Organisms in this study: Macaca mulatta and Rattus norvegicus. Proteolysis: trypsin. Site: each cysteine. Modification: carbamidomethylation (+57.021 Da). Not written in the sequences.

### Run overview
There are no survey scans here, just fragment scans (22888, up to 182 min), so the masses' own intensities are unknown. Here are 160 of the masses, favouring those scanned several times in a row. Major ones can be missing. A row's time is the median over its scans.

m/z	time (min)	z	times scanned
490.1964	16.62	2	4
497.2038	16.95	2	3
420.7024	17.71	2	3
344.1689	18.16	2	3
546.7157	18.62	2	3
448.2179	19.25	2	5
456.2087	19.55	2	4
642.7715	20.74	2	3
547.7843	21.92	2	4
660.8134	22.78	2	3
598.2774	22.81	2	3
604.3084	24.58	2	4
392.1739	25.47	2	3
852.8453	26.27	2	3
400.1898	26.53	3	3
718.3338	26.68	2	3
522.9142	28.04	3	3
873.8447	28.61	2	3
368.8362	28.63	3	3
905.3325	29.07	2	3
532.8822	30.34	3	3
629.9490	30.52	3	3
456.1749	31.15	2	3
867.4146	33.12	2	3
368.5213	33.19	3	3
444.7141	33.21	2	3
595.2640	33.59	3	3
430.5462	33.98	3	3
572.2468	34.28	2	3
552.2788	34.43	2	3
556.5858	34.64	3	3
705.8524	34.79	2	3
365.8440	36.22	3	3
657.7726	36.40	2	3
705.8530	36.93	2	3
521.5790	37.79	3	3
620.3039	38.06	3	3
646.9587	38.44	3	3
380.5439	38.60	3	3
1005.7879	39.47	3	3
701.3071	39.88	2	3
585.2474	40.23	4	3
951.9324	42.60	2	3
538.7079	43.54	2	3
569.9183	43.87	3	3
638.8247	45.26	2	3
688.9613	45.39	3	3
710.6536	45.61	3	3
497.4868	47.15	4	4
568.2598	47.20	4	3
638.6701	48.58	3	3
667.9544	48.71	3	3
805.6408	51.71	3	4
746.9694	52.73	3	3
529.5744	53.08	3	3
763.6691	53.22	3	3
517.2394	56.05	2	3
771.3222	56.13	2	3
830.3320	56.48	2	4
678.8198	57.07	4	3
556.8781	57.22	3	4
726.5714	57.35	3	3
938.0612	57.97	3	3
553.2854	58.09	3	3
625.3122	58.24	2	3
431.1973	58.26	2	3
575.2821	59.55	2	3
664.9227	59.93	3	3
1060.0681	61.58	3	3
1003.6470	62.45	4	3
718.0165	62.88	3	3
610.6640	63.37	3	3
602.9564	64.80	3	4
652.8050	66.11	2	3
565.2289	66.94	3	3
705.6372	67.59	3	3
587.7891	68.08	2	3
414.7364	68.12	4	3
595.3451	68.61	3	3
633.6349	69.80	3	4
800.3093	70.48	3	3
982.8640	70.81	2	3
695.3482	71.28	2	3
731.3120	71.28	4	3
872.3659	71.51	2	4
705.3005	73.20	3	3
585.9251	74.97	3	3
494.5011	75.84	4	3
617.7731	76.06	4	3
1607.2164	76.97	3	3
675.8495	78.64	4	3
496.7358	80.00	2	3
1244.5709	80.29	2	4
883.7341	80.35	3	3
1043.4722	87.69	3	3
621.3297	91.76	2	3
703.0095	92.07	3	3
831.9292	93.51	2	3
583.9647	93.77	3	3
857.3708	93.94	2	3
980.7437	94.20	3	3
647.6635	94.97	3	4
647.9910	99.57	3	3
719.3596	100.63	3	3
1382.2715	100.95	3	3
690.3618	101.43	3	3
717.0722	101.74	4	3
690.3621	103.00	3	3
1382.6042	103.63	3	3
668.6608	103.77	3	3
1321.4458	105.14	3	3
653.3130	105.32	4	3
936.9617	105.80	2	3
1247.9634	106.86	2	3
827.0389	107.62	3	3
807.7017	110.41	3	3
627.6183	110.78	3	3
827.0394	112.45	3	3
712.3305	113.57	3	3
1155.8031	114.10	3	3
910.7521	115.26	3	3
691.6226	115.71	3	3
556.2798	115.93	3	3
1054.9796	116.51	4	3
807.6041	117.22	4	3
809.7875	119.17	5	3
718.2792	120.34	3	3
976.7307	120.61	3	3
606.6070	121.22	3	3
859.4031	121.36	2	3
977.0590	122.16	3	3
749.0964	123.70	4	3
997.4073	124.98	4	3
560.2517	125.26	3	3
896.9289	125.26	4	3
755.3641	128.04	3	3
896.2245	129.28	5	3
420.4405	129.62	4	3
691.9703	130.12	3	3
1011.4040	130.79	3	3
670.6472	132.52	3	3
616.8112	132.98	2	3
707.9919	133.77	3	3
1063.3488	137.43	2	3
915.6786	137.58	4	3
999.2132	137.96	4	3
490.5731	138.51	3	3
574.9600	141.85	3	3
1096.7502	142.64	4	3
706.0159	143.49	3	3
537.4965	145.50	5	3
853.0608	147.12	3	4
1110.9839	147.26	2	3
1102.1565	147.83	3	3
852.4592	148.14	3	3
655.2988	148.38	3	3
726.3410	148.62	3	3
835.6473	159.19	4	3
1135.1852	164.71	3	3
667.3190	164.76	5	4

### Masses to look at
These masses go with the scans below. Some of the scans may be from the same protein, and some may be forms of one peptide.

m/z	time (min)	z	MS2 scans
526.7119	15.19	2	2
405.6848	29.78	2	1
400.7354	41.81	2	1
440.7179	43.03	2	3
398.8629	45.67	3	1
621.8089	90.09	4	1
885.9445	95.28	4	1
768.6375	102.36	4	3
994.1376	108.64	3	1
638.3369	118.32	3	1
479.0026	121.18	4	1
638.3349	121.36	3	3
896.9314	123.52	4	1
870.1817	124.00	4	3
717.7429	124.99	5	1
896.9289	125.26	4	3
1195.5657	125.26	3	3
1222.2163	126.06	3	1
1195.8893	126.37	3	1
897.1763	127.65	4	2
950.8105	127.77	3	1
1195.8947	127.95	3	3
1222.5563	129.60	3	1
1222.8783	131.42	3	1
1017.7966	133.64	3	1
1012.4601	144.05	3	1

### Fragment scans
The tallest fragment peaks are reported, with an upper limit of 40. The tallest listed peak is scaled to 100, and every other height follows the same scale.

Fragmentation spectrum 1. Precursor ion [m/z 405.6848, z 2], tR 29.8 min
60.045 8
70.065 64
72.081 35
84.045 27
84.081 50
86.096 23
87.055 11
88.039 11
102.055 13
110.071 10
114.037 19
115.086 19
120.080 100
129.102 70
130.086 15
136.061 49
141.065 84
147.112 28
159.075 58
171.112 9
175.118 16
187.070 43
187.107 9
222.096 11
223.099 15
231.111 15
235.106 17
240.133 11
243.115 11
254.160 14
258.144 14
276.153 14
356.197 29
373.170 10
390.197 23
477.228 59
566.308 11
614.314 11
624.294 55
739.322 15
Peak identities: y1 (147.112); y2 (276.153); y3 (390.197); y4 (477.228); y5 (624.294); y6 (739.322); b2 (187.070); y1-H2O (129.102); y1-NH3 (130.086); y2-H2O (258.144); y3-NH3 (373.170); a2 (159.075); S immonium (60.045); E-H2O immonium (84.045); K-NH3 immonium (84.081); N immonium (87.055); D immonium (88.039); E immonium (102.055); F immonium (120.080)
ID: ADFSNEK
Confidence: 98%
Source protein: Acylphosphatase-2 (Acyp2, P35745, Rattus norvegicus)

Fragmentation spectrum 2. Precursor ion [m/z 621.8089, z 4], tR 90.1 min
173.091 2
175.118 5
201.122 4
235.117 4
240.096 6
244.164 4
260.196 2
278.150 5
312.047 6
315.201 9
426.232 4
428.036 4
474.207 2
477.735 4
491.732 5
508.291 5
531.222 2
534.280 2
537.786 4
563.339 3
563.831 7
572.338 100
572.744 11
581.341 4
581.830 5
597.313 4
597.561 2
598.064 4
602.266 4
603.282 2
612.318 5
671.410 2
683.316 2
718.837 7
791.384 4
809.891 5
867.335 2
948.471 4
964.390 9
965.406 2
Peak identities: y3 (315.201); y5 (572.338); y6 (671.410); b2 (240.096); b4 (474.207); b5 (602.266); b11++ (683.316); b12++ (718.837); y2-NH3 (201.122); y4-H2O (426.232); b14-H3PO4++ (809.891); p-H3PO4++++ (597.313); int. PH (235.117); p-H3PO4++++ M+1 (597.561)
ID: (-17.03)-QQPHQM(+15.99)RPSLYALS(+79.97)PVKEPAK
Confidence: 90%
Source protein: Synaptopodin (Synpo, Q9Z327, Rattus norvegicus)

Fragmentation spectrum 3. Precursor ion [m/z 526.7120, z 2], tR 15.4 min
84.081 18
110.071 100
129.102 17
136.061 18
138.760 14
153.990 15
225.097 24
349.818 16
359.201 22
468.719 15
Peak identities: y3 (359.201); b2 (225.097); H immonium (110.071)
ID: HSSSQS(+79.97)PSR
Confidence: 55%
Other contenders: HSS(+79.97)SQSPSR, probability 15%; HSSS(+79.97)QSPSR, probability 10%
These differ only in where the modification sits.
Source protein: Synaptopodin (Synpo, Q9Z327, Rattus norvegicus)

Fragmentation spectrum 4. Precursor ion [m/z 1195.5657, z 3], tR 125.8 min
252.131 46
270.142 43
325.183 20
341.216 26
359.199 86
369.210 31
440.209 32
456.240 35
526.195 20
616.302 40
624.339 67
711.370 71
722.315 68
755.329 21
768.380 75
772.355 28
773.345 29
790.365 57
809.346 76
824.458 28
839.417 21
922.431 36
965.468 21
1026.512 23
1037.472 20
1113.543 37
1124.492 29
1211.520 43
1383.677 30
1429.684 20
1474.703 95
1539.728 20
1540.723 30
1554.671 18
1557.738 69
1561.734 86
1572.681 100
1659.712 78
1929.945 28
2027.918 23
Peak identities: y3 (359.199); y4 (526.195); y6 (722.315); y7 (809.346); y8 (922.431); y10 (1124.492); y11 (1211.520); y14 (1572.681); y15 (1659.712); y19 (2027.918); b8 (790.365); b14 (1429.684); b15 (1557.738); y6-H3PO4 (624.339); y7-H3PO4 (711.370); y8-H3PO4 (824.458); y10-H3PO4 (1026.512); y11-H3PO4 (1113.543); y14-H3PO4 (1474.703); y14-H2O (1554.671); y15-H3PO4 (1561.734); y19-H3PO4 (1929.945); y19-H3PO4++ (965.468); b8-H2O (772.355); b8-NH3 (773.345); b15-H2O (1539.728); b15-NH3 (1540.723); int. PTA-H2O (252.131); int. PTA (270.142); int. PVQ (325.183); int. PTAV (369.210); int. PVQD (440.209); int. PTAVS (456.240); int. PGLYNA (616.302)
ID: SSPGLYNAPVQDSLQPTAVSPTYSSDISPVS(+79.97)PSR
Confidence: 90%
Source protein: Synaptopodin (Synpo, Q9Z327, Rattus norvegicus)

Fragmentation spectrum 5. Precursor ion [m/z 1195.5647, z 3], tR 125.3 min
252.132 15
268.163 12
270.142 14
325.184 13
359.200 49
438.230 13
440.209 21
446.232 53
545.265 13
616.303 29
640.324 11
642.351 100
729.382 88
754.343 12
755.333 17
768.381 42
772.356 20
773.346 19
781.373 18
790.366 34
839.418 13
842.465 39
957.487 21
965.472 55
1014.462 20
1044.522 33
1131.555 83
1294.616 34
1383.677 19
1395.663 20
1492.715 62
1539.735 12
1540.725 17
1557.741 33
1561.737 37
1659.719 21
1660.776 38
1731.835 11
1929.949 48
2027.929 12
The same precursor as scan 4. A modification may sit on another residue here, which would move the fragments between the two sites. Recurring here: that scan's b8, b15, y3, y15 and y19.
Peak identities: y3 (359.200); y4 (446.232); y6 (642.351); y7 (729.382); y8 (842.465); y9 (957.487); y10 (1044.522); y11 (1131.555); y12 (1294.616); y13 (1395.663); y14 (1492.715); y15 (1659.719); y19 (2027.929); y19++ (1014.462); b8 (790.366); b15 (1557.741); y15-H3PO4 (1561.737); y15-H3PO4++ (781.373); y17-H3PO4 (1731.835); y19-H3PO4 (1929.949); y19-H3PO4++ (965.472); b8-H2O (772.356); b8-NH3 (773.346); b15-H2O (1539.735); b15-NH3 (1540.725); int. PTA-H2O (252.132); int. PGL (268.163); int. PTA (270.142); int. PVQ (325.184); int. PVQD (440.209); int. PGLYN (545.265); int. PGLYNA (616.303); int. PVQDSL (640.324)
ID: SSPGLYNAPVQDSLQPTAVS(+79.97)PTYSSDISPVSPSR
Confidence: 90%
Source protein: Synaptopodin (Synpo, Q9Z327, Rattus norvegicus)

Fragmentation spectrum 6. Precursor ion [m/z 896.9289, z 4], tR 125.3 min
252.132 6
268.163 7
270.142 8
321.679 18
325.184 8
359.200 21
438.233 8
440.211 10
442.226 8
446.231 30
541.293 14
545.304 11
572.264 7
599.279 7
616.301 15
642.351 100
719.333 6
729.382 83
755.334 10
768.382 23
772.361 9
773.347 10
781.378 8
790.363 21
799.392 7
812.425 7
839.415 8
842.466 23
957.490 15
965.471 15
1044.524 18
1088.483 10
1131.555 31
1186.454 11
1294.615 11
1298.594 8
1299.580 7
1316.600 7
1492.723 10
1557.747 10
The same neutral mass as scan 4, at another charge. A modification may sit on another residue here, which would move the fragments between the two sites. Recurring here: that scan's b8, b15 and y3.
Peak identities: y3 (359.200); y4 (446.231); y5 (545.304); y6 (642.351); y6++ (321.679); y7 (729.382); y8 (842.466); y9 (957.490); y10 (1044.524); y11 (1131.555); y12 (1294.615); y14 (1492.723); b5 (442.226); b7 (719.333); b8 (790.363); b13 (1316.600); b15 (1557.747); y15-H3PO4++ (781.378); y19-H3PO4++ (965.471); b8-H2O (772.361); b8-NH3 (773.347); b13-H2O (1298.594); b13-NH3 (1299.580); int. PTA-H2O (252.132); int. PGL (268.163); int. PTA (270.142); int. PVQ (325.184); int. PVQD (440.211); int. PGLYNA (616.301)
ID: SSPGLYNAPVQDSLQPTAVS(+79.97)PTYSSDISPVSPSR
Confidence: 95%
Source protein: Synaptopodin (Synpo, Q9Z327, Rattus norvegicus)

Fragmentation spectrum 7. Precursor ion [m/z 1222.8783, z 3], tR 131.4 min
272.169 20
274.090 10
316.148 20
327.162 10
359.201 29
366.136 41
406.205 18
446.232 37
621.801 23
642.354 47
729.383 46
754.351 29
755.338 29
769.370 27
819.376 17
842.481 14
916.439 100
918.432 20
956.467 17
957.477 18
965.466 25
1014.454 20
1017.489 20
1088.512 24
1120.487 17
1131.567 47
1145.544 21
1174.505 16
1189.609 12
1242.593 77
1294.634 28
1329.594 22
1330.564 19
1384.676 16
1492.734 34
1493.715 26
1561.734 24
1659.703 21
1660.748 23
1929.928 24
Peak identities: y3 (359.201); y4 (446.232); y6 (642.354); y7 (729.383); y8 (842.481); y9 (957.477); y11 (1131.567); y12 (1294.634); y14 (1492.734); y15 (1659.703); y19++ (1014.454); y15-H3PO4 (1561.734); y19-H3PO4 (1929.928); y19-H3PO4++ (965.466); y27-H3PO4++ (1384.676); int. DSL (316.148); int. QPT (327.162)
ID: SS(+79.97)PGLYNAPVQDSLQPTAVS(+79.97)PTYSSDISPVSPSR with an M+2 precursor
Confidence: 60%
Other contenders: S(+79.97)SPGLYNAPVQDSLQPTAVS(+79.97)PTYSSDISPVSPSR with an M+2 precursor, probability 20%
These differ only in where the modification sits.
Source protein: Synaptopodin (Synpo, Q9Z327, Rattus norvegicus), if the peptide is right

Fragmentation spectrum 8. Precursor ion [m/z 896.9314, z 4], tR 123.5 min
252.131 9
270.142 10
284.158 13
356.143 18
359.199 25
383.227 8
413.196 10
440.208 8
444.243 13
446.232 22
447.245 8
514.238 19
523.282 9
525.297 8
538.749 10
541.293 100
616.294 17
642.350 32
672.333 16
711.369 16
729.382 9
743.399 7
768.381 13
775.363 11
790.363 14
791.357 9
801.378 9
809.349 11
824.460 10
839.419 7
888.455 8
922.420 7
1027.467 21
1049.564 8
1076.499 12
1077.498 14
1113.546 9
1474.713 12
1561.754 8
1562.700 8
The same precursor as scan 6, but 2 min earlier. A modification may sit on another residue here, which would move the fragments between the two sites. Recurring here: that scan's b8, y3, y4 and y6.
Peak identities: y3 (359.199); y4 (446.232); y6 (642.350); y7 (809.349); y8 (922.420); b8 (790.363); y7-H3PO4 (711.369); y8-H3PO4 (824.460); y11-H3PO4 (1113.546); y14-H3PO4 (1474.713); int. PTA-H2O (252.131); int. PTA (270.142); int. VSP (284.158); int. PVQD (440.208)
ID: SSPGLYNAPVQDSLQPTAVSPTYSSDIS(+79.97)PVSPSR
Confidence: 90%
Source protein: Synaptopodin (Synpo, Q9Z327, Rattus norvegicus)

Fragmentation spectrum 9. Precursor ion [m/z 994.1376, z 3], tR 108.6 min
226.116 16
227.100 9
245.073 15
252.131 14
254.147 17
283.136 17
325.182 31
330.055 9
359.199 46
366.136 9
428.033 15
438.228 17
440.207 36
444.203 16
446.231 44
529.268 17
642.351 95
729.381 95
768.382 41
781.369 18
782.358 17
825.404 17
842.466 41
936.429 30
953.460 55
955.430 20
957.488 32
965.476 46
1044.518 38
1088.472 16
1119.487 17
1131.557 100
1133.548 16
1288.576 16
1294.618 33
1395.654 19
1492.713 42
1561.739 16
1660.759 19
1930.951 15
Compared with scan 5, the neutral mass is about 604.28 Da lighter. Shared peaks include scan 5's y7, y8, y9, y10, y11, y12, y13 and y14. Shifted by that mass: that scan's b15 to 953.460 (b9 here).
Peak identities: y3 (359.199); y4 (446.231); y6 (642.351); y7 (729.381); y8 (842.466); y9 (957.488); y10 (1044.518); y11 (1131.557); y12 (1294.618); y13 (1395.654); y14 (1492.713); b3 (283.136); b8 (825.404); b9 (953.460); y15-H3PO4 (1561.739); y15-H3PO4++ (781.369); y19-H3PO4++ (965.476); b9-NH3 (936.429); b11-H2O (1133.548); int. QP (226.116); int. PVQ (325.182); int. PVQD (440.207); int. QDSL (444.203)
ID: NAPVQDSLQPTAVS(+79.97)PTYSSDISPVSPSR
Confidence: 99%
Source protein: Synaptopodin (Synpo, Q9Z327, Rattus norvegicus)

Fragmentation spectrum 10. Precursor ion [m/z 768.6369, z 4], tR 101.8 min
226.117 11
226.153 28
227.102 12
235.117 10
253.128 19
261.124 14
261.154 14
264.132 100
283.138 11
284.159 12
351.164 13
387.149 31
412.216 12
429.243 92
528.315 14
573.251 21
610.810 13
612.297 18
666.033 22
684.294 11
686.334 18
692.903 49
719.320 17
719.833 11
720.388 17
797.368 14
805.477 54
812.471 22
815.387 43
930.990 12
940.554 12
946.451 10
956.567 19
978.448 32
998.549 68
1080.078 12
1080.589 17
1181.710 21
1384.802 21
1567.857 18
Peak identities: y2 (261.154); y4 (429.243); y5 (528.315); y9 (940.554); y13 (1384.802); y13++ (692.903); y15++ (805.477); y19++ (998.549); y19+++ (666.033); y20++ (1080.078); y20+++ (720.388); y4-NH3 (412.216); b3-H3PO4 (264.132); b4-H3PO4 (351.164); b8-H3PO4 (815.387); b9-H3PO4 (978.448); int. PK (226.153); int. PH (235.117); int. YP (261.124); int. PAN (283.138); int. PSSD (387.149); int. PSSDPK (612.297)
ID: S(+79.97)PPSYSTLYPSSDPKPPHLKGQVVPANK
Confidence: 55%
Other contenders: SPPS(+79.97)YSTLYPSSDPKPPHLKGQVVPANK, probability 15%; SPPSYS(+79.97)TLYPSSDPKPPHLKGQVVPANK, probability 10%; SPPSYST(+79.97)LYPSSDPKPPHLKGQVVPANK, probability 5%
These differ only in where the modification sits.
Source protein: Synaptopodin (Synpo, Q9Z327, Rattus norvegicus)

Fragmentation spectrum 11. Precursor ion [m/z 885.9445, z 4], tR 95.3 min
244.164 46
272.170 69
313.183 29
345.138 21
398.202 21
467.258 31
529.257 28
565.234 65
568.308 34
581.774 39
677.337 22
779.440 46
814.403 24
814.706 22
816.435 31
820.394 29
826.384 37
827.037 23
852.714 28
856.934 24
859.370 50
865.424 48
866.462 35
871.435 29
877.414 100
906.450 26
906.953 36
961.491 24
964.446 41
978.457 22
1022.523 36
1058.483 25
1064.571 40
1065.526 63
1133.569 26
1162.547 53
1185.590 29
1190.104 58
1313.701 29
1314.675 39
Peak identities: y2 (244.164); y5 (565.234); y8 (877.414); y9 (964.446); y11 (1162.547); y11++ (581.774); y17++ (865.424); b5 (529.257); b10 (1065.526); b18++ (906.450); b24++ (1190.104); y3-H3PO4 (313.183); y5-H3PO4 (467.258); y8-H3PO4 (779.440); y9-H3PO4 (866.462); y11-H3PO4 (1064.571); y17-H3PO4++ (816.435); int. SQE (345.138); int. SVNP (398.202); int. PGLSVN (568.308); b18++ M+1 (906.953)
ID: LSQEALQTGHPSSPIGHAPGLSVNPTSPSKPGS(+79.97)PK
Confidence: 90%
Source protein: Synaptopodin (Synpo, Q9Z327, Rattus norvegicus)

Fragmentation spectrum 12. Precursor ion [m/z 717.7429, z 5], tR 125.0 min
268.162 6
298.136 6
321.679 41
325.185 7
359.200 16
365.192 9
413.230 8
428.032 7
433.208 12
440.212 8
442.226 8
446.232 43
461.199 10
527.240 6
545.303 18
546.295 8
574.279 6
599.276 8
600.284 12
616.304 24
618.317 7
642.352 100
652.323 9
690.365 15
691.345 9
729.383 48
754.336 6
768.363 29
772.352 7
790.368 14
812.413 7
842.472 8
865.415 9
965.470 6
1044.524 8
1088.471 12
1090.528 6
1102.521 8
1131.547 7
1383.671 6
The same neutral mass as scan 5, at another charge and at about the same time. Shared peaks include that scan's b8, y3, y4, y6, y7, y8, y10 and y11.
Peak identities: y3 (359.200); y4 (446.232); y5 (545.303); y6 (642.352); y6++ (321.679); y7 (729.383); y7++ (365.192); y8 (842.472); y10 (1044.524); y11 (1131.547); b5 (442.226); b8 (790.368); y19-H3PO4++ (965.470); b8-H2O (772.352); int. PGL (268.162); int. PVQ (325.185); int. PVQD (440.212); int. PVQDS (527.240); int. PGLYNA (616.304)
ID: SSPGLYNAPVQDSLQPTAVS(+79.97)PTYSSDISPVSPSR
Confidence: 55%
Other contenders: SSPGLYNAPVQDSLQPTAVSPTY(+79.97)SSDISPVSPSR, probability 10%; SSPGLYNAPVQDSLQPT(+79.97)AVSPTYSSDISPVSPSR, probability 5%; SSPGLYNAPVQDS(+79.97)LQPTAVSPTYSSDISPVSPSR, probability 5%
These differ only in where the modification sits.
Source protein: Synaptopodin (Synpo, Q9Z327, Rattus norvegicus), if the peptide is right

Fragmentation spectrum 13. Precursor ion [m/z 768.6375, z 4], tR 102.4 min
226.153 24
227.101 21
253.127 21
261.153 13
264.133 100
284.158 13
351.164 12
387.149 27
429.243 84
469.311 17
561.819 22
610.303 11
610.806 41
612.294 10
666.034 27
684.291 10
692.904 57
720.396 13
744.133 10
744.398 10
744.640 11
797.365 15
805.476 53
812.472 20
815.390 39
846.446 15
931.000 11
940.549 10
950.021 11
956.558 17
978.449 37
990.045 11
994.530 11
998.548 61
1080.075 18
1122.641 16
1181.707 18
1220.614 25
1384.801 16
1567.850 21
Peak identities: y2 (261.153); y4 (429.243); y9 (940.549); y13 (1384.801); y13++ (692.904); y15++ (805.476); y18++ (950.021); y19++ (998.548); y19+++ (666.034); y20++ (1080.075); b3-H3PO4 (264.133); b4-H3PO4 (351.164); b8-H3PO4 (815.390); b9-H3PO4 (978.449); p-H3PO4++++ (744.133); int. PK (226.153); int. PSSD (387.149); int. PSSDPK (612.294)
ID: S(+79.97)PPSYSTLYPSSDPKPPHLKGQVVPANK
Confidence: 60%
Other contenders: SPPS(+79.97)YSTLYPSSDPKPPHLKGQVVPANK, probability 10%; SPPSYS(+79.97)TLYPSSDPKPPHLKGQVVPANK, probability 10%
These differ only in where the modification sits.
Source protein: Synaptopodin (Synpo, Q9Z327, Rattus norvegicus)

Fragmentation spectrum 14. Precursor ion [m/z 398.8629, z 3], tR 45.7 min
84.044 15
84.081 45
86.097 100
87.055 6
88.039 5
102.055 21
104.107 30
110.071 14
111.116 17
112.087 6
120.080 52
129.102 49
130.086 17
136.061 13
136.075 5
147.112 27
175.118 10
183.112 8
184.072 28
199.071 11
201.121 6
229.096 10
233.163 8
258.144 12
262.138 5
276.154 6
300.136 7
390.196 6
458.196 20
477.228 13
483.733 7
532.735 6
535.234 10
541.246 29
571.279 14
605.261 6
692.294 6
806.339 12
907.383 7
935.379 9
Compared with scan 1, this peptide measures about 384.21 Da heavier. The peaks in common include scan 1's y1, y2, y3 and y4. Moved by the same mass: scan 1's b2 to 571.279 (b5 here).
Peak identities: y1 (147.112); y2 (276.154); y3 (390.196); y4 (477.228); y8++ (483.733); y9++ (541.246); b5 (571.279); y1-H2O (129.102); y1-NH3 (130.086); y2-H2O (258.144); y9-NH3++ (532.735); a2 (201.121); int. DRAD (458.196); E-H2O immonium (84.044); K-NH3 immonium (84.081); L/I immonium (86.097); N immonium (87.055); D immonium (88.039); E immonium (102.055); R-NH3 immonium (112.087); F immonium (120.080)
ID: IDRADFSNEK
Confidence: 99%
Source protein: Acylphosphatase-2 (Acyp2, P35745, Rattus norvegicus)

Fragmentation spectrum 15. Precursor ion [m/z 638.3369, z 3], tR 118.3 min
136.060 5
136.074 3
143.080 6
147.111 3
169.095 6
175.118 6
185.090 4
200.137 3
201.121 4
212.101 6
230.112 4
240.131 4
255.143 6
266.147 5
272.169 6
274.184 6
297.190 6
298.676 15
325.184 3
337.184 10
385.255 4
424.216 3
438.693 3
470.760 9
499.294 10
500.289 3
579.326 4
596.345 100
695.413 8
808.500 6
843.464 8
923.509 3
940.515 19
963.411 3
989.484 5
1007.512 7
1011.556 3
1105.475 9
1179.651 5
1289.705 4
Peak identities: y1 (175.118); y2 (272.169); y3 (385.255); y4 (499.294); y5 (596.345); y5++ (298.676); y6 (695.413); y7 (808.500); b2 (143.080); b3 (230.112); b11 (1105.475); y2-NH3 (255.143); y5-NH3 (579.326); y12-H3PO4 (1289.705); b3-H2O (212.101); b11-H3PO4 (1007.512); int. PA (169.095); int. SP (185.090); int. AK (200.137); int. PAK (297.190); int. PNL (325.184)
ID: AASPAKPSS(+79.97)LDLVPNLPR
Confidence: 50%
Other contenders: AASPAKPS(+79.97)SLDLVPNLPR, probability 30%; AAS(+79.97)PAKPSSLDLVPNLPR, probability 15%
These differ only in where the modification sits.
Source protein: Synaptopodin (Synpo, Q9Z327, Rattus norvegicus)

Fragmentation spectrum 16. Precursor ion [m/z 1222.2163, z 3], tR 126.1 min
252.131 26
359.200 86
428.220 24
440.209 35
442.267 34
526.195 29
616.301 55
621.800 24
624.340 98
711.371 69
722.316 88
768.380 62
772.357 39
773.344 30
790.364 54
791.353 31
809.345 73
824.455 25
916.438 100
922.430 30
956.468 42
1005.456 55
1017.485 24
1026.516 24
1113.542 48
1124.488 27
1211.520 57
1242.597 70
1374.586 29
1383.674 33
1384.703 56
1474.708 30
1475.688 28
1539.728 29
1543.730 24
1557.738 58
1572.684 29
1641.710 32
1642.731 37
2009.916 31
Against scan 8, this peptide measures about 79.93 Da heavier. The peaks in common include scan 8's b8, y3, y7 and y8.
Peak identities: y3 (359.200); y4 (526.195); y6 (722.316); y7 (809.345); y8 (922.430); y10 (1124.488); y11 (1211.520); y12 (1374.586); y14 (1572.684); b8 (790.364); b15 (1557.738); y4-H3PO4 (428.220); y6-H3PO4 (624.340); y7-H3PO4 (711.371); y8-H3PO4 (824.455); y10-H3PO4 (1026.516); y11-H3PO4 (1113.542); y14-H3PO4 (1474.708); y15-H3PO4 (1641.710); y19-H3PO4 (2009.916); y19-H3PO4++ (1005.456); b8-H2O (772.357); b8-NH3 (773.344); b15-H2O (1539.728); int. PVQD (440.209); int. PGLYNA (616.301)
ID: SSPGLYNAPVQDSLQPTAVS(+79.97)PTYSSDISPVS(+79.97)PSR
Confidence: 85%
Source protein: Synaptopodin (Synpo, Q9Z327, Rattus norvegicus)

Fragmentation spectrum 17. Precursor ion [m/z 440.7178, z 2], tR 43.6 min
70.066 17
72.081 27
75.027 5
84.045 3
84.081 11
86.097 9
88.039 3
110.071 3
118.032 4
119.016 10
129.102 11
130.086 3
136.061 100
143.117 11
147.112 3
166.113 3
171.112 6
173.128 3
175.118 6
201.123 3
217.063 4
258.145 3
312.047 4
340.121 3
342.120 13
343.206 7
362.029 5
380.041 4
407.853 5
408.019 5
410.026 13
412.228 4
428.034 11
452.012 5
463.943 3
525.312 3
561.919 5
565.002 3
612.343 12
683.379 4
Peak identities: y1 (175.118); y3 (343.206); b2 (171.112); b3 (258.145); y4-H3PO4 (412.228); y5-H3PO4 (525.312); y6-H3PO4 (612.343); y7-H3PO4 (683.379); a2 (143.117); P immonium (70.066); V immonium (72.081); L/I immonium (86.097)
ID: VASLS(+79.97)PAR
Confidence: 95%
Source protein: Synaptopodin (Synpo, Q9Z327, Rattus norvegicus)

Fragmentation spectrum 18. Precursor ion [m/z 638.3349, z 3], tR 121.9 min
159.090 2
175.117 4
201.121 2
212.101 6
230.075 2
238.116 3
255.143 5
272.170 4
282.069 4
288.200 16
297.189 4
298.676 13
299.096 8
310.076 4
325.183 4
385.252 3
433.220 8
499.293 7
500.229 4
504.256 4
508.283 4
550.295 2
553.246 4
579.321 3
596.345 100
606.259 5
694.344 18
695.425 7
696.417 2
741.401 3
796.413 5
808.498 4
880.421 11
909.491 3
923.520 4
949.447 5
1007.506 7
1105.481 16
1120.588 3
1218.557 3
Peak identities: y1 (175.117); y2 (272.170); y3 (385.252); y4 (499.293); y5 (596.345); y5++ (298.676); y7 (808.498); y8 (923.520); b3 (310.076); b6 (606.259); b11 (1105.481); b11++ (553.246); b12 (1218.557); y2-NH3 (255.143); y5-NH3 (579.321); b3-H3PO4 (212.101); b6-H3PO4 (508.283); b11-H3PO4 (1007.506); b11-H3PO4++ (504.256); b12-H3PO4 (1120.588); int. SL (201.121); int. PAK (297.189); int. PNL (325.183); int. PSSLD (500.229)
ID: AAS(+79.97)PAKPSSLDLVPNLPR
Confidence: 95%
Source protein: Synaptopodin (Synpo, Q9Z327, Rattus norvegicus)

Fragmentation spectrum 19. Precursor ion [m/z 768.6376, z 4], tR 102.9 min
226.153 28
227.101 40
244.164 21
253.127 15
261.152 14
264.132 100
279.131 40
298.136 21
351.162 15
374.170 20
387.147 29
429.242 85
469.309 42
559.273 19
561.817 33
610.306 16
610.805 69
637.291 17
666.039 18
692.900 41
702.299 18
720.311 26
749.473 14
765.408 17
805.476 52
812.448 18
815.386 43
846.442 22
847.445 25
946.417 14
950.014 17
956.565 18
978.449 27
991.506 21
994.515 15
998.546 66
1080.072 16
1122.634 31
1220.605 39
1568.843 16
Peak identities: y2 (261.152); y4 (429.242); y8 (812.448); y13++ (692.900); y15++ (805.476); y18++ (950.014); y19++ (998.546); y19+++ (666.039); y20++ (1080.072); b3-H3PO4 (264.132); b4-H3PO4 (351.162); b7-H3PO4 (702.299); b8-H3PO4 (815.386); b9-H3PO4 (978.449); int. PK (226.153); int. PSSD (387.147)
ID: S(+79.97)PPSYSTLYPSSDPKPPHLKGQVVPANK
Confidence: 65%
Other contenders: SPPS(+79.97)YSTLYPSSDPKPPHLKGQVVPANK, probability 10%; SPPSYS(+79.97)TLYPSSDPKPPHLKGQVVPANK, probability 10%
These differ only in where the modification sits.
Source protein: Synaptopodin (Synpo, Q9Z327, Rattus norvegicus)

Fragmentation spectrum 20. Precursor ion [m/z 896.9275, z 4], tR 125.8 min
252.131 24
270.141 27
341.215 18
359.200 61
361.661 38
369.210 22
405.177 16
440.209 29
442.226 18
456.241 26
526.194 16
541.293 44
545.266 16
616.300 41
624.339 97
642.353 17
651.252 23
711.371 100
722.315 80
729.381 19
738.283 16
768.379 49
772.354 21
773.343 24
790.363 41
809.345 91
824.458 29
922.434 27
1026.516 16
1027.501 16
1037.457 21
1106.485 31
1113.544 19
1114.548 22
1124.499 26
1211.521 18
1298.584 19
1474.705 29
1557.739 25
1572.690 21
The same precursor as scan 6. A modification may sit on another residue here, which would move the fragments between the two sites. Shared peaks include that scan's b5, b8, b15 and y3.
Peak identities: y3 (359.200); y4 (526.194); y6 (722.315); y6++ (361.661); y7 (809.345); y7++ (405.177); y8 (922.434); y9 (1037.457); y10 (1124.499); y11 (1211.521); y14 (1572.690); b5 (442.226); b8 (790.363); b11 (1114.548); b15 (1557.739); y6-H3PO4 (624.339); y7-H3PO4 (711.371); y8-H3PO4 (824.458); y10-H3PO4 (1026.516); y10-H2O (1106.485); y11-H3PO4 (1113.544); y14-H3PO4 (1474.705); b8-H2O (772.354); b8-NH3 (773.343); b13-H2O (1298.584); int. PTA-H2O (252.131); int. PTA (270.141); int. PTAV (369.210); int. PVQD (440.209); int. PTAVS (456.241); int. PGLYN (545.266); int. PGLYNA (616.300); int. PTYSSD (651.252)
ID: SSPGLYNAPVQDSLQPTAVSPTYSSDISPVS(+79.97)PSR
Confidence: 90%
Source protein: Synaptopodin (Synpo, Q9Z327, Rattus norvegicus)

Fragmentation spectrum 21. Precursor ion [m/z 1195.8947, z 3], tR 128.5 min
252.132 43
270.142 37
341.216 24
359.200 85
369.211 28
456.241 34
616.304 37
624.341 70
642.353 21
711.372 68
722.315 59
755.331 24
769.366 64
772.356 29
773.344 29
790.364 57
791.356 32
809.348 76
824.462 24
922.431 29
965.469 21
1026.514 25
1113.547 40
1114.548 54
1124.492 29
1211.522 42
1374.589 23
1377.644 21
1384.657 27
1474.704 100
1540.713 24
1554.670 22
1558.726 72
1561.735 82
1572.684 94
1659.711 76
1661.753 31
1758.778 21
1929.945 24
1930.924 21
Peak identities: y3 (359.200); y6 (722.315); y7 (809.348); y8 (922.431); y10 (1124.492); y11 (1211.522); y12 (1374.589); y14 (1572.684); y15 (1659.711); y16 (1758.778); b8 (790.364); b11 (1114.548); b15 (1558.726); y6-H3PO4 (624.341); y7-H3PO4 (711.372); y8-H3PO4 (824.462); y10-H3PO4 (1026.514); y11-H3PO4 (1113.547); y13-H3PO4 (1377.644); y14-H3PO4 (1474.704); y14-H2O (1554.670); y15-H3PO4 (1561.735); y19-H3PO4 (1929.945); y19-H3PO4++ (965.469); b8-H2O (772.356); b8-NH3 (773.344); b15-H2O (1540.713); int. PTA-H2O (252.132); int. PTA (270.142); int. PTAV (369.211); int. PTAVS (456.241); int. PGLYNA (616.304)
ID: SSPGLYNAPVQDSLQ(+0.98)PTAVSPTYSSDISPVS(+79.97)PSR
Confidence: 45%
Other contenders: SSPGLYNAPVQDSLQPTAVSPTYSSDISPVS(+79.97)PSR with an M+1 precursor, probability 35%; SSPGLYNAPVQ(+0.98)DSLQPTAVSPTYSSDISPVS(+79.97)PSR, probability 10%
Deamidation and a 13C precursor both add about 1 Da.
Source protein: Synaptopodin (Synpo, Q9Z327, Rattus norvegicus)

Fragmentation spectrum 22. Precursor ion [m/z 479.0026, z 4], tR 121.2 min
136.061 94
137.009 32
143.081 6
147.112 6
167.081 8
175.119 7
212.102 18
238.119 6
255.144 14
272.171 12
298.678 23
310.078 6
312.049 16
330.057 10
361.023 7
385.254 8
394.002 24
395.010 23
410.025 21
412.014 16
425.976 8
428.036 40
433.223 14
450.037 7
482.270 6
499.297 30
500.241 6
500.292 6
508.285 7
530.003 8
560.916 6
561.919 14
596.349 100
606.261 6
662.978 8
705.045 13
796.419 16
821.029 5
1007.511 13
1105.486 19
Same neutral mass as scan 18, at another charge. The peaks in common include scan 18's b6, b11, y1, y2, y3, y4, y5 and y5++.
Peak identities: y1 (175.119); y2 (272.171); y3 (385.254); y4 (499.297); y5 (596.349); y5++ (298.678); b2 (143.081); b3 (310.078); b6 (606.261); b11 (1105.486); y2-NH3 (255.144); y4-NH3 (482.270); b3-H3PO4 (212.102); b6-H3PO4 (508.285); b11-H3PO4 (1007.511)
ID: AAS(+79.97)PAKPSSLDLVPNLPR
Confidence: 98%
Source protein: Synaptopodin (Synpo, Q9Z327, Rattus norvegicus)

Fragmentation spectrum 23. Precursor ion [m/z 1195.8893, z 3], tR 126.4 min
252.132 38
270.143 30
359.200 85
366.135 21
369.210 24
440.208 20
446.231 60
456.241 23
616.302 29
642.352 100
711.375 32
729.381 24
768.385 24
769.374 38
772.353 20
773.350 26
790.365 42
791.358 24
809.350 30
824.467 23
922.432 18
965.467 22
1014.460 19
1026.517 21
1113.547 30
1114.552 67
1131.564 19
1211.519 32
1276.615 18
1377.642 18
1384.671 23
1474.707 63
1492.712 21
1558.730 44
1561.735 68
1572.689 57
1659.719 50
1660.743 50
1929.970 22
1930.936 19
Peak identities: y3 (359.200); y4 (446.231); y6 (642.352); y7 (809.350); y8 (922.432); y11 (1211.519); y14 (1572.689); y15 (1659.719); y19++ (1014.460); b8 (790.365); b11 (1114.552); b15 (1558.730); y7-H3PO4 (711.375); y8-H3PO4 (824.467); y10-H3PO4 (1026.517); y11-H3PO4 (1113.547); y12-H3PO4 (1276.615); y13-H3PO4 (1377.642); y14-H3PO4 (1474.707); y15-H3PO4 (1561.735); y19-H3PO4++ (965.467); b8-H2O (772.353); b8-NH3 (773.350); int. PTA-H2O (252.132); int. PTA (270.143); int. PTAV (369.210); int. PVQD (440.208); int. PTAVS (456.241); int. PGLYNA (616.302)
ID: SSPGLYNAPVQDSLQ(+0.98)PTAVSPTYSSDIS(+79.97)PVSPSR
Confidence: 45%
Other contenders: SSPGLYNAPVQDSLQPTAVSPTYSSDIS(+79.97)PVSPSR with an M+1 precursor, probability 30%; SSPGLYNAPVQ(+0.98)DSLQPTAVSPTYSSDIS(+79.97)PVSPSR, probability 15%
Deamidation and a 13C precursor both add about 1 Da.
Source protein: Synaptopodin (Synpo, Q9Z327, Rattus norvegicus)

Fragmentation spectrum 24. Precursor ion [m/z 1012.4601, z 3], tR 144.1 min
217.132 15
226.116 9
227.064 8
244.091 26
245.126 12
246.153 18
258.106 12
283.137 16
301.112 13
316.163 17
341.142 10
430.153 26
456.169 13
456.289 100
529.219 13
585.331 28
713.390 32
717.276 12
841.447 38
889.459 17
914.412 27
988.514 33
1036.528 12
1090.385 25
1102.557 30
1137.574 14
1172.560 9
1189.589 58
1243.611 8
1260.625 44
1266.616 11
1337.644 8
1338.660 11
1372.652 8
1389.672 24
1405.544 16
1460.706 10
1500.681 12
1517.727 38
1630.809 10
Peak identities: y2 (246.153); y4 (456.289); y5 (585.331); y6 (713.390); y7 (841.447); y8 (988.514); y9 (1102.557); y10 (1189.589); y11 (1260.625); y12 (1389.672); y13 (1460.706); y14 (1517.727); y15 (1630.809); b2 (244.091); b3 (301.112); b4 (430.153); b5 (529.219); b7 (717.276); b10 (1090.385); b13 (1405.544); y10-NH3 (1172.560); y11-NH3 (1243.611); y12-NH3 (1372.652); y14-NH3 (1500.681); b2-NH3 (227.064); int. PF-CO (217.132); int. PF (245.126); int. QE (258.106); int. PFA (316.163)
ID: DQGEVGMEDEPFALGAEASNFQQEPIAR
Confidence: 99%
Source protein: Synaptopodin (Synpo, Q9Z327, Rattus norvegicus)

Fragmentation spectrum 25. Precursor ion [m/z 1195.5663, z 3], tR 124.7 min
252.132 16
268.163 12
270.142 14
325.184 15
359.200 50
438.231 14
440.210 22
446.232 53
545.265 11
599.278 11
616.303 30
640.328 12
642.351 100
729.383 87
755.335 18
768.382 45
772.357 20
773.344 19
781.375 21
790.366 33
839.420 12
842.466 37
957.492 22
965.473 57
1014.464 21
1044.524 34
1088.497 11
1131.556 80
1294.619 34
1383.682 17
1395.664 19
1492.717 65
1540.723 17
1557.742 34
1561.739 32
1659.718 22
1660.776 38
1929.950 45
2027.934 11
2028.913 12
Same precursor as scan 4. A modification may sit on another residue here, which would move the fragments between the two sites. The peaks in common include scan 4's b8, b15, y3 and y15.
Peak identities: y3 (359.200); y4 (446.232); y6 (642.351); y7 (729.383); y8 (842.466); y9 (957.492); y10 (1044.524); y11 (1131.556); y12 (1294.619); y13 (1395.664); y14 (1492.717); y15 (1659.718); y19++ (1014.464); b8 (790.366); b15 (1557.742); y15-H3PO4 (1561.739); y15-H3PO4++ (781.375); y19-H3PO4 (1929.950); y19-H3PO4++ (965.473); b8-H2O (772.357); b8-NH3 (773.344); b15-NH3 (1540.723); int. PTA-H2O (252.132); int. PGL (268.163); int. PTA (270.142); int. PVQ (325.184); int. PVQD (440.210); int. PGLYN (545.265); int. PGLYNA (616.303); int. PVQDSL (640.328)
ID: SSPGLYNAPVQDSLQPTAVS(+79.97)PTYSSDISPVSPSR
Confidence: 90%
Source protein: Synaptopodin (Synpo, Q9Z327, Rattus norvegicus)

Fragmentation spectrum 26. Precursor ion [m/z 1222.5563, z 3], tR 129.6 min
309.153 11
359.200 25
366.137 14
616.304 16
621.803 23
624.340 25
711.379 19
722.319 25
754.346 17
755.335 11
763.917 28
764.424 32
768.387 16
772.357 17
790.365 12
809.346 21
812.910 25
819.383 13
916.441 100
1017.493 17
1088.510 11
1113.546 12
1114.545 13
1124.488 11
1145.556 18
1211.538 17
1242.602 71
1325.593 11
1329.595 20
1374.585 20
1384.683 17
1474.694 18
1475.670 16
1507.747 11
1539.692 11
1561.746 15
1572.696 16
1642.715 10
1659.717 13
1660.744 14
Peak identities: y3 (359.200); y6 (722.319); y7 (809.346); y10 (1124.488); y11 (1211.538); y12 (1374.585); y14 (1572.696); y15 (1659.717); b8 (790.365); b11 (1114.545); y6-H3PO4 (624.340); y7-H3PO4 (711.379); y11-H3PO4 (1113.546); y14-H3PO4 (1474.694); y15-H3PO4 (1561.746); y15-NH3 (1642.715); b8-H2O (772.357); int. PGLYNA (616.304)
ID: SSPGLYNAPVQDS(+79.97)LQPTAVSPTYSSDISPVS(+79.97)PSR with an M+1 precursor
Confidence: 40%
Other contenders: SS(+79.97)PGLYNAPVQDSLQPTAVSPTYSSDISPVS(+79.97)PSR with an M+1 precursor, probability 20%; SSPGLYNAPVQDSLQPT(+79.97)AVSPTYSSDISPVS(+79.97)PSR with an M+1 precursor, probability 15%; S(+79.97)SPGLYNAPVQDSLQPTAVSPTYSSDISPVS(+79.97)PSR with an M+1 precursor, probability 10%
These differ only in where the modification sits.
Source protein: Synaptopodin (Synpo, Q9Z327, Rattus norvegicus)

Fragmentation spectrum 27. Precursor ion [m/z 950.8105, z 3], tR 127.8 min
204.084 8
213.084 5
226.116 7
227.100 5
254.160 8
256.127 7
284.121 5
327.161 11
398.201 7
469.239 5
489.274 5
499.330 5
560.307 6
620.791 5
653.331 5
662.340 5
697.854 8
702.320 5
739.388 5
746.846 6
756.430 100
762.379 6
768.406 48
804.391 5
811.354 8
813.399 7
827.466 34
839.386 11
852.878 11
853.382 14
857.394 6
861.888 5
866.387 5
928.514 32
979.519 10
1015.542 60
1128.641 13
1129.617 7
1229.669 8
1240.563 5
Peak identities: y4 (489.274); y5 (560.307); y7 (756.430); y8 (827.466); y9 (928.514); y10 (1015.542); y11 (1128.641); y12 (1229.669); b2 (254.160); b7 (866.387); b13++ (746.846); b15++ (861.888); b7-H3PO4 (768.406); b11-H2O (1240.563); b11-H2O++ (620.791); b12-H3PO4++ (662.340); b12-H2O++ (702.320); b13-H3PO4++ (697.854); b14-H3PO4++ (762.379); b15-H2O++ (852.878); b15-NH3++ (853.382)
ID: RPLGNFT(+79.97)PPPTYAETLSTAPVASQVR
Confidence: 90%
Source protein: Synaptopodin (Synpo, Q9Z327, Rattus norvegicus)

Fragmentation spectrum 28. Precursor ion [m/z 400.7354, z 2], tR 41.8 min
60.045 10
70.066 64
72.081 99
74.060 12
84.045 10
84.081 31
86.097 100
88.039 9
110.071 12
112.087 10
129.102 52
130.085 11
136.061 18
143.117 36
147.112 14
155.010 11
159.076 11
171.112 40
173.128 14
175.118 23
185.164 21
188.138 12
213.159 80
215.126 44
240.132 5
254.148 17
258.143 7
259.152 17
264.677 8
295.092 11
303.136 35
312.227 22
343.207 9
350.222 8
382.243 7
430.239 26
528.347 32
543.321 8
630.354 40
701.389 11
Against scan 17, the neutral mass is about 79.96 Da lighter. Recurring here: that scan's b2, b3, y1 and y3.
Peak identities: y1 (175.118); y3 (343.207); y4 (430.239); y5 (543.321); y6 (630.354); y7 (701.389); b2 (171.112); b3 (258.143); b3-H2O (240.132); a2 (143.117); int. AS (159.076); S immonium (60.045); P immonium (70.066); V immonium (72.081); L/I immonium (86.097); R-NH3 immonium (112.087)
ID: VASLSPAR
Confidence: 99%
Source protein: Synaptopodin (Synpo, Q9Z327, Rattus norvegicus)

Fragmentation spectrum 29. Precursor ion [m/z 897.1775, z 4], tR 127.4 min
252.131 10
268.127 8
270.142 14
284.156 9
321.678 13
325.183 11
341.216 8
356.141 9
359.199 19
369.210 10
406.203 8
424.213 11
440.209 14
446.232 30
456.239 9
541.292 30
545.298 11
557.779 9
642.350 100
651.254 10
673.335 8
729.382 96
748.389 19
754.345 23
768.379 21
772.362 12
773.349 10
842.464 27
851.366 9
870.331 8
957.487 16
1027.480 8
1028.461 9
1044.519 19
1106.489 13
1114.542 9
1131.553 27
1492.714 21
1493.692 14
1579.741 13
Peak identities: y3 (359.199); y4 (446.232); y5 (545.298); y6 (642.350); y6++ (321.678); y7 (729.382); y8 (842.464); y9 (957.487); y10 (1044.519); y11 (1131.553); y14 (1492.714); y15 (1579.741); b8 (870.331); b5-H3PO4 (424.213); int. PTA-H2O (252.131); int. PTA (270.142); int. VSP (284.156); int. PVQ (325.183); int. PTAV (369.210); int. PVQD (440.209); int. PTAVS (456.239); int. PTYSSD (651.254)
ID: SS(+79.97)PGLYNAPVQDSLQPTAVSPTYSSDISPVSPSR with an M+1 precursor
Confidence: 55%
Other contenders: S(+79.97)SPGLYNAPVQDSLQPTAVSPTYSSDISPVSPSR with an M+1 precursor, probability 20%; SSPGLYNAPVQDS(+79.97)LQPTAVSPTYSSDISPVSPSR with an M+1 precursor, probability 5%
These differ only in where the modification sits.
Source protein: Synaptopodin (Synpo, Q9Z327, Rattus norvegicus)

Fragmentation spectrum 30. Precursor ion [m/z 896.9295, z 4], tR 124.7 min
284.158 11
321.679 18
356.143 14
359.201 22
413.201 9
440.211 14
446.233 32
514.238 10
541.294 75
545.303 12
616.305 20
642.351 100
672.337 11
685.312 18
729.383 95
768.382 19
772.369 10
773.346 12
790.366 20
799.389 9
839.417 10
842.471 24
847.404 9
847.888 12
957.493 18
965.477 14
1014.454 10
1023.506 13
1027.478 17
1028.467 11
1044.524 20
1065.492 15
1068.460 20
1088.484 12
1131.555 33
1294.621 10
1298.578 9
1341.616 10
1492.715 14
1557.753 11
Same precursor as scan 6. Recurring here: that scan's y6++, y7, y8, y9, y10, y11, y12 and y14.
Peak identities: y3 (359.201); y4 (446.233); y5 (545.303); y6 (642.351); y6++ (321.679); y7 (729.383); y8 (842.471); y9 (957.493); y10 (1044.524); y11 (1131.555); y12 (1294.621); y14 (1492.715); y19++ (1014.454); b8 (790.366); b15 (1557.753); y19-H3PO4++ (965.477); b8-NH3 (773.346); int. SPV (284.158); int. DISP (413.201); int. PVQD (440.211); int. PGLYNA (616.305)
ID: SSPGLYNAPVQDSLQPTAVS(+79.97)PTYSSDISPVSPSR
Confidence: 80%
Other contenders: SSPGLYNAPVQDSLQPT(+79.97)AVSPTYSSDISPVSPSR, probability 10%
These differ only in where the modification sits.
Source protein: Synaptopodin (Synpo, Q9Z327, Rattus norvegicus)

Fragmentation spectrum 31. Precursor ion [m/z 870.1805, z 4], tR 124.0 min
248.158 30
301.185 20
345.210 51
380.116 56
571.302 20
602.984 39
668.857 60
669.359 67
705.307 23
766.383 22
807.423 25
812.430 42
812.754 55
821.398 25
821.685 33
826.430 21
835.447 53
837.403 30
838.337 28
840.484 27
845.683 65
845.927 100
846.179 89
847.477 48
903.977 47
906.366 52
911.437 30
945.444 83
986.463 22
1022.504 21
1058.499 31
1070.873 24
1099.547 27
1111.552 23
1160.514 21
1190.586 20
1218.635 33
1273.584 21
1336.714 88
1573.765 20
Peak identities: y2 (248.158); y3 (345.210); y5 (571.302); y7 (840.484); y12 (1336.714); y12++ (668.857); y15++ (835.447); y16++ (903.977); y16+++ (602.984); y22+++ (812.430); y15-H2O++ (826.430); b9-H3PO4 (945.444); b15-H3PO4 (1573.765); b19-H3PO4++ (1022.504); p-H3PO4++++ (845.683); y12++ M+1 (669.359); p-H3PO4++++ M+1 (845.927); p-H3PO4++++ M+2 (846.179)
ID: VASLS(+79.97)PART(+79.97)PPASLYHGYLPENGVLRPEPTK
Confidence: 45%
Other contenders: VAS(+79.97)LS(+79.97)PARTPPASLYHGYLPENGVLRPEPTK, probability 25%; VAS(+79.97)LSPART(+79.97)PPASLYHGYLPENGVLRPEPTK, probability 10%; VASLS(+79.97)PARTPPAS(+79.97)LYHGYLPENGVLRPEPTK, probability 5%
These differ only in where the modification sits.
Source protein: Synaptopodin (Synpo, Q9Z327, Rattus norvegicus)

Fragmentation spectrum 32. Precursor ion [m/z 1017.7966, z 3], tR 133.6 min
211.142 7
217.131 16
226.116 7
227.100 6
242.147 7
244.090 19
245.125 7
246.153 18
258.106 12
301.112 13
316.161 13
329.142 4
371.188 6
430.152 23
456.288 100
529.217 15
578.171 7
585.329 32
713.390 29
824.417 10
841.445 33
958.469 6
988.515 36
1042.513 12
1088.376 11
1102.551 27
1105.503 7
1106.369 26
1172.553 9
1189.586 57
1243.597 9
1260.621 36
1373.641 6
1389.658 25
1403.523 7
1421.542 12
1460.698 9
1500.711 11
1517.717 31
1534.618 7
Against scan 24, this peptide measures about 16.01 Da heavier. Recurring here: that scan's y7, y8, y9, y10, y11, y12, y13 and y14. Moved by the same mass: that scan's b13 to 1421.542.
Peak identities: y2 (246.153); y4 (456.288); y5 (585.329); y6 (713.390); y7 (841.445); y8 (988.515); y9 (1102.551); y10 (1189.586); y11 (1260.621); y12 (1389.658); y13 (1460.698); y14 (1517.717); b2 (244.090); b3 (301.112); b4 (430.152); b5 (529.217); b13 (1421.542); b14 (1534.618); y7-NH3 (824.417); y10-NH3 (1172.553); y11-NH3 (1243.597); b10-H2O (1088.376); b13-H2O (1403.523); int. PI (211.142); int. PF-CO (217.131); int. EP (227.100); int. ALG (242.147); int. PF (245.125); int. QE (258.106); int. PFA (316.161); int. GAEA (329.142); int. LGAE (371.188)
ID: DQGEVGM(+15.99)EDEPFALGAEASNFQQEPIAR
Confidence: 99%
Source protein: Synaptopodin (Synpo, Q9Z327, Rattus norvegicus)

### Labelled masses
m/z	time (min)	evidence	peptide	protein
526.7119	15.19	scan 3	HSSSQS(+79.97)PSR (site uncertain)	Synpo
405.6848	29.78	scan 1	ADFSNEK	Acyp2
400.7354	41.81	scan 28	VASLSPAR	Synpo
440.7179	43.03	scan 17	VASLS(+79.97)PAR	Synpo
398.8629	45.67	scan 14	IDRADFSNEK	Acyp2
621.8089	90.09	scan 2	(-17.03)-QQPHQM(+15.99)RPSLYALS(+79.97)PVKEPAK	Synpo
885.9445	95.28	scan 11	LSQEALQTGHPSSPIGHAPGLSVNPTSPSKPGS(+79.97)PK	Synpo
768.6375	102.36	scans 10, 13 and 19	S(+79.97)PPSYSTLYPSSDPKPPHLKGQVVPANK (site uncertain)	Synpo
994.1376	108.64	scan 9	NAPVQDSLQPTAVS(+79.97)PTYSSDISPVSPSR	Synpo
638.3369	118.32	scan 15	AASPAKPSS(+79.97)LDLVPNLPR (site uncertain)	Synpo
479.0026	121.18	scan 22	AAS(+79.97)PAKPSSLDLVPNLPR	Synpo
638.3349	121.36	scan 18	AAS(+79.97)PAKPSSLDLVPNLPR	Synpo
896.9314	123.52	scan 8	SSPGLYNAPVQDSLQPTAVSPTYSSDIS(+79.97)PVSPSR	Synpo
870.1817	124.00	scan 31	VASLS(+79.97)PART(+79.97)PPASLYHGYLPENGVLRPEPTK (site uncertain)	Synpo
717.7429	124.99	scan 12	SSPGLYNAPVQDSLQPTAVS(+79.97)PTYSSDISPVSPSR (uncertain)	Synpo, if the peptide is right
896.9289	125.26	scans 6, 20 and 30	SSPGLYNAPVQDSLQPTAVS(+79.97)PTYSSDISPVSPSR	Synpo
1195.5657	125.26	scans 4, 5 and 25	SSPGLYNAPVQDSLQPTAVS(+79.97)PTYSSDISPVSPSR	Synpo
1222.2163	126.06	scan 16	SSPGLYNAPVQDSLQPTAVS(+79.97)PTYSSDISPVS(+79.97)PSR	Synpo
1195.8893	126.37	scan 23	SSPGLYNAPVQDSLQ(+0.98)PTAVSPTYSSDIS(+79.97)PVSPSR (uncertain)	Synpo
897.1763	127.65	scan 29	SS(+79.97)PGLYNAPVQDSLQPTAVSPTYSSDISPVSPSR with an M+1 precursor (site uncertain)	Synpo
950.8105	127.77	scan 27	RPLGNFT(+79.97)PPPTYAETLSTAPVASQVR	Synpo
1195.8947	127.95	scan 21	SSPGLYNAPVQDSLQ(+0.98)PTAVSPTYSSDISPVS(+79.97)PSR (uncertain)	Synpo
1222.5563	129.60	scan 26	SSPGLYNAPVQDS(+79.97)LQPTAVSPTYSSDISPVS(+79.97)PSR with an M+1 precursor (site uncertain)	Synpo
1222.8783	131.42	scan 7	SS(+79.97)PGLYNAPVQDSLQPTAVS(+79.97)PTYSSDISPVSPSR with an M+2 precursor (uncertain)	Synpo, if the peptide is right
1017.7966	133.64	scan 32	DQGEVGM(+15.99)EDEPFALGAEASNFQQEPIAR	Synpo
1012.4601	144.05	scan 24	DQGEVGMEDEPFALGAEASNFQQEPIAR	Synpo

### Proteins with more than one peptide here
- Scans 1 and 14: 2 peptides of Acylphosphatase-2 (Acyp2, P35745, Rattus norvegicus). These scans cover residues 74-83 of its 97 residues.
- Scans 2, 3, 4, 5, 6, 8, 9, 10, 11, 13, 15, 16, 17, 18, 19, 20, 21, 22, 23, 24, 25, 26, 27, 28, 29, 30, 31 and 32: 11 peptides of Synaptopodin (Synpo, Q9Z327, Rattus norvegicus). These scans cover residues 190-233, 543-596, 643-670, 763-814, 833-850 and 865-898 of its 931 residues. Scans 7 and 12 may belong here too.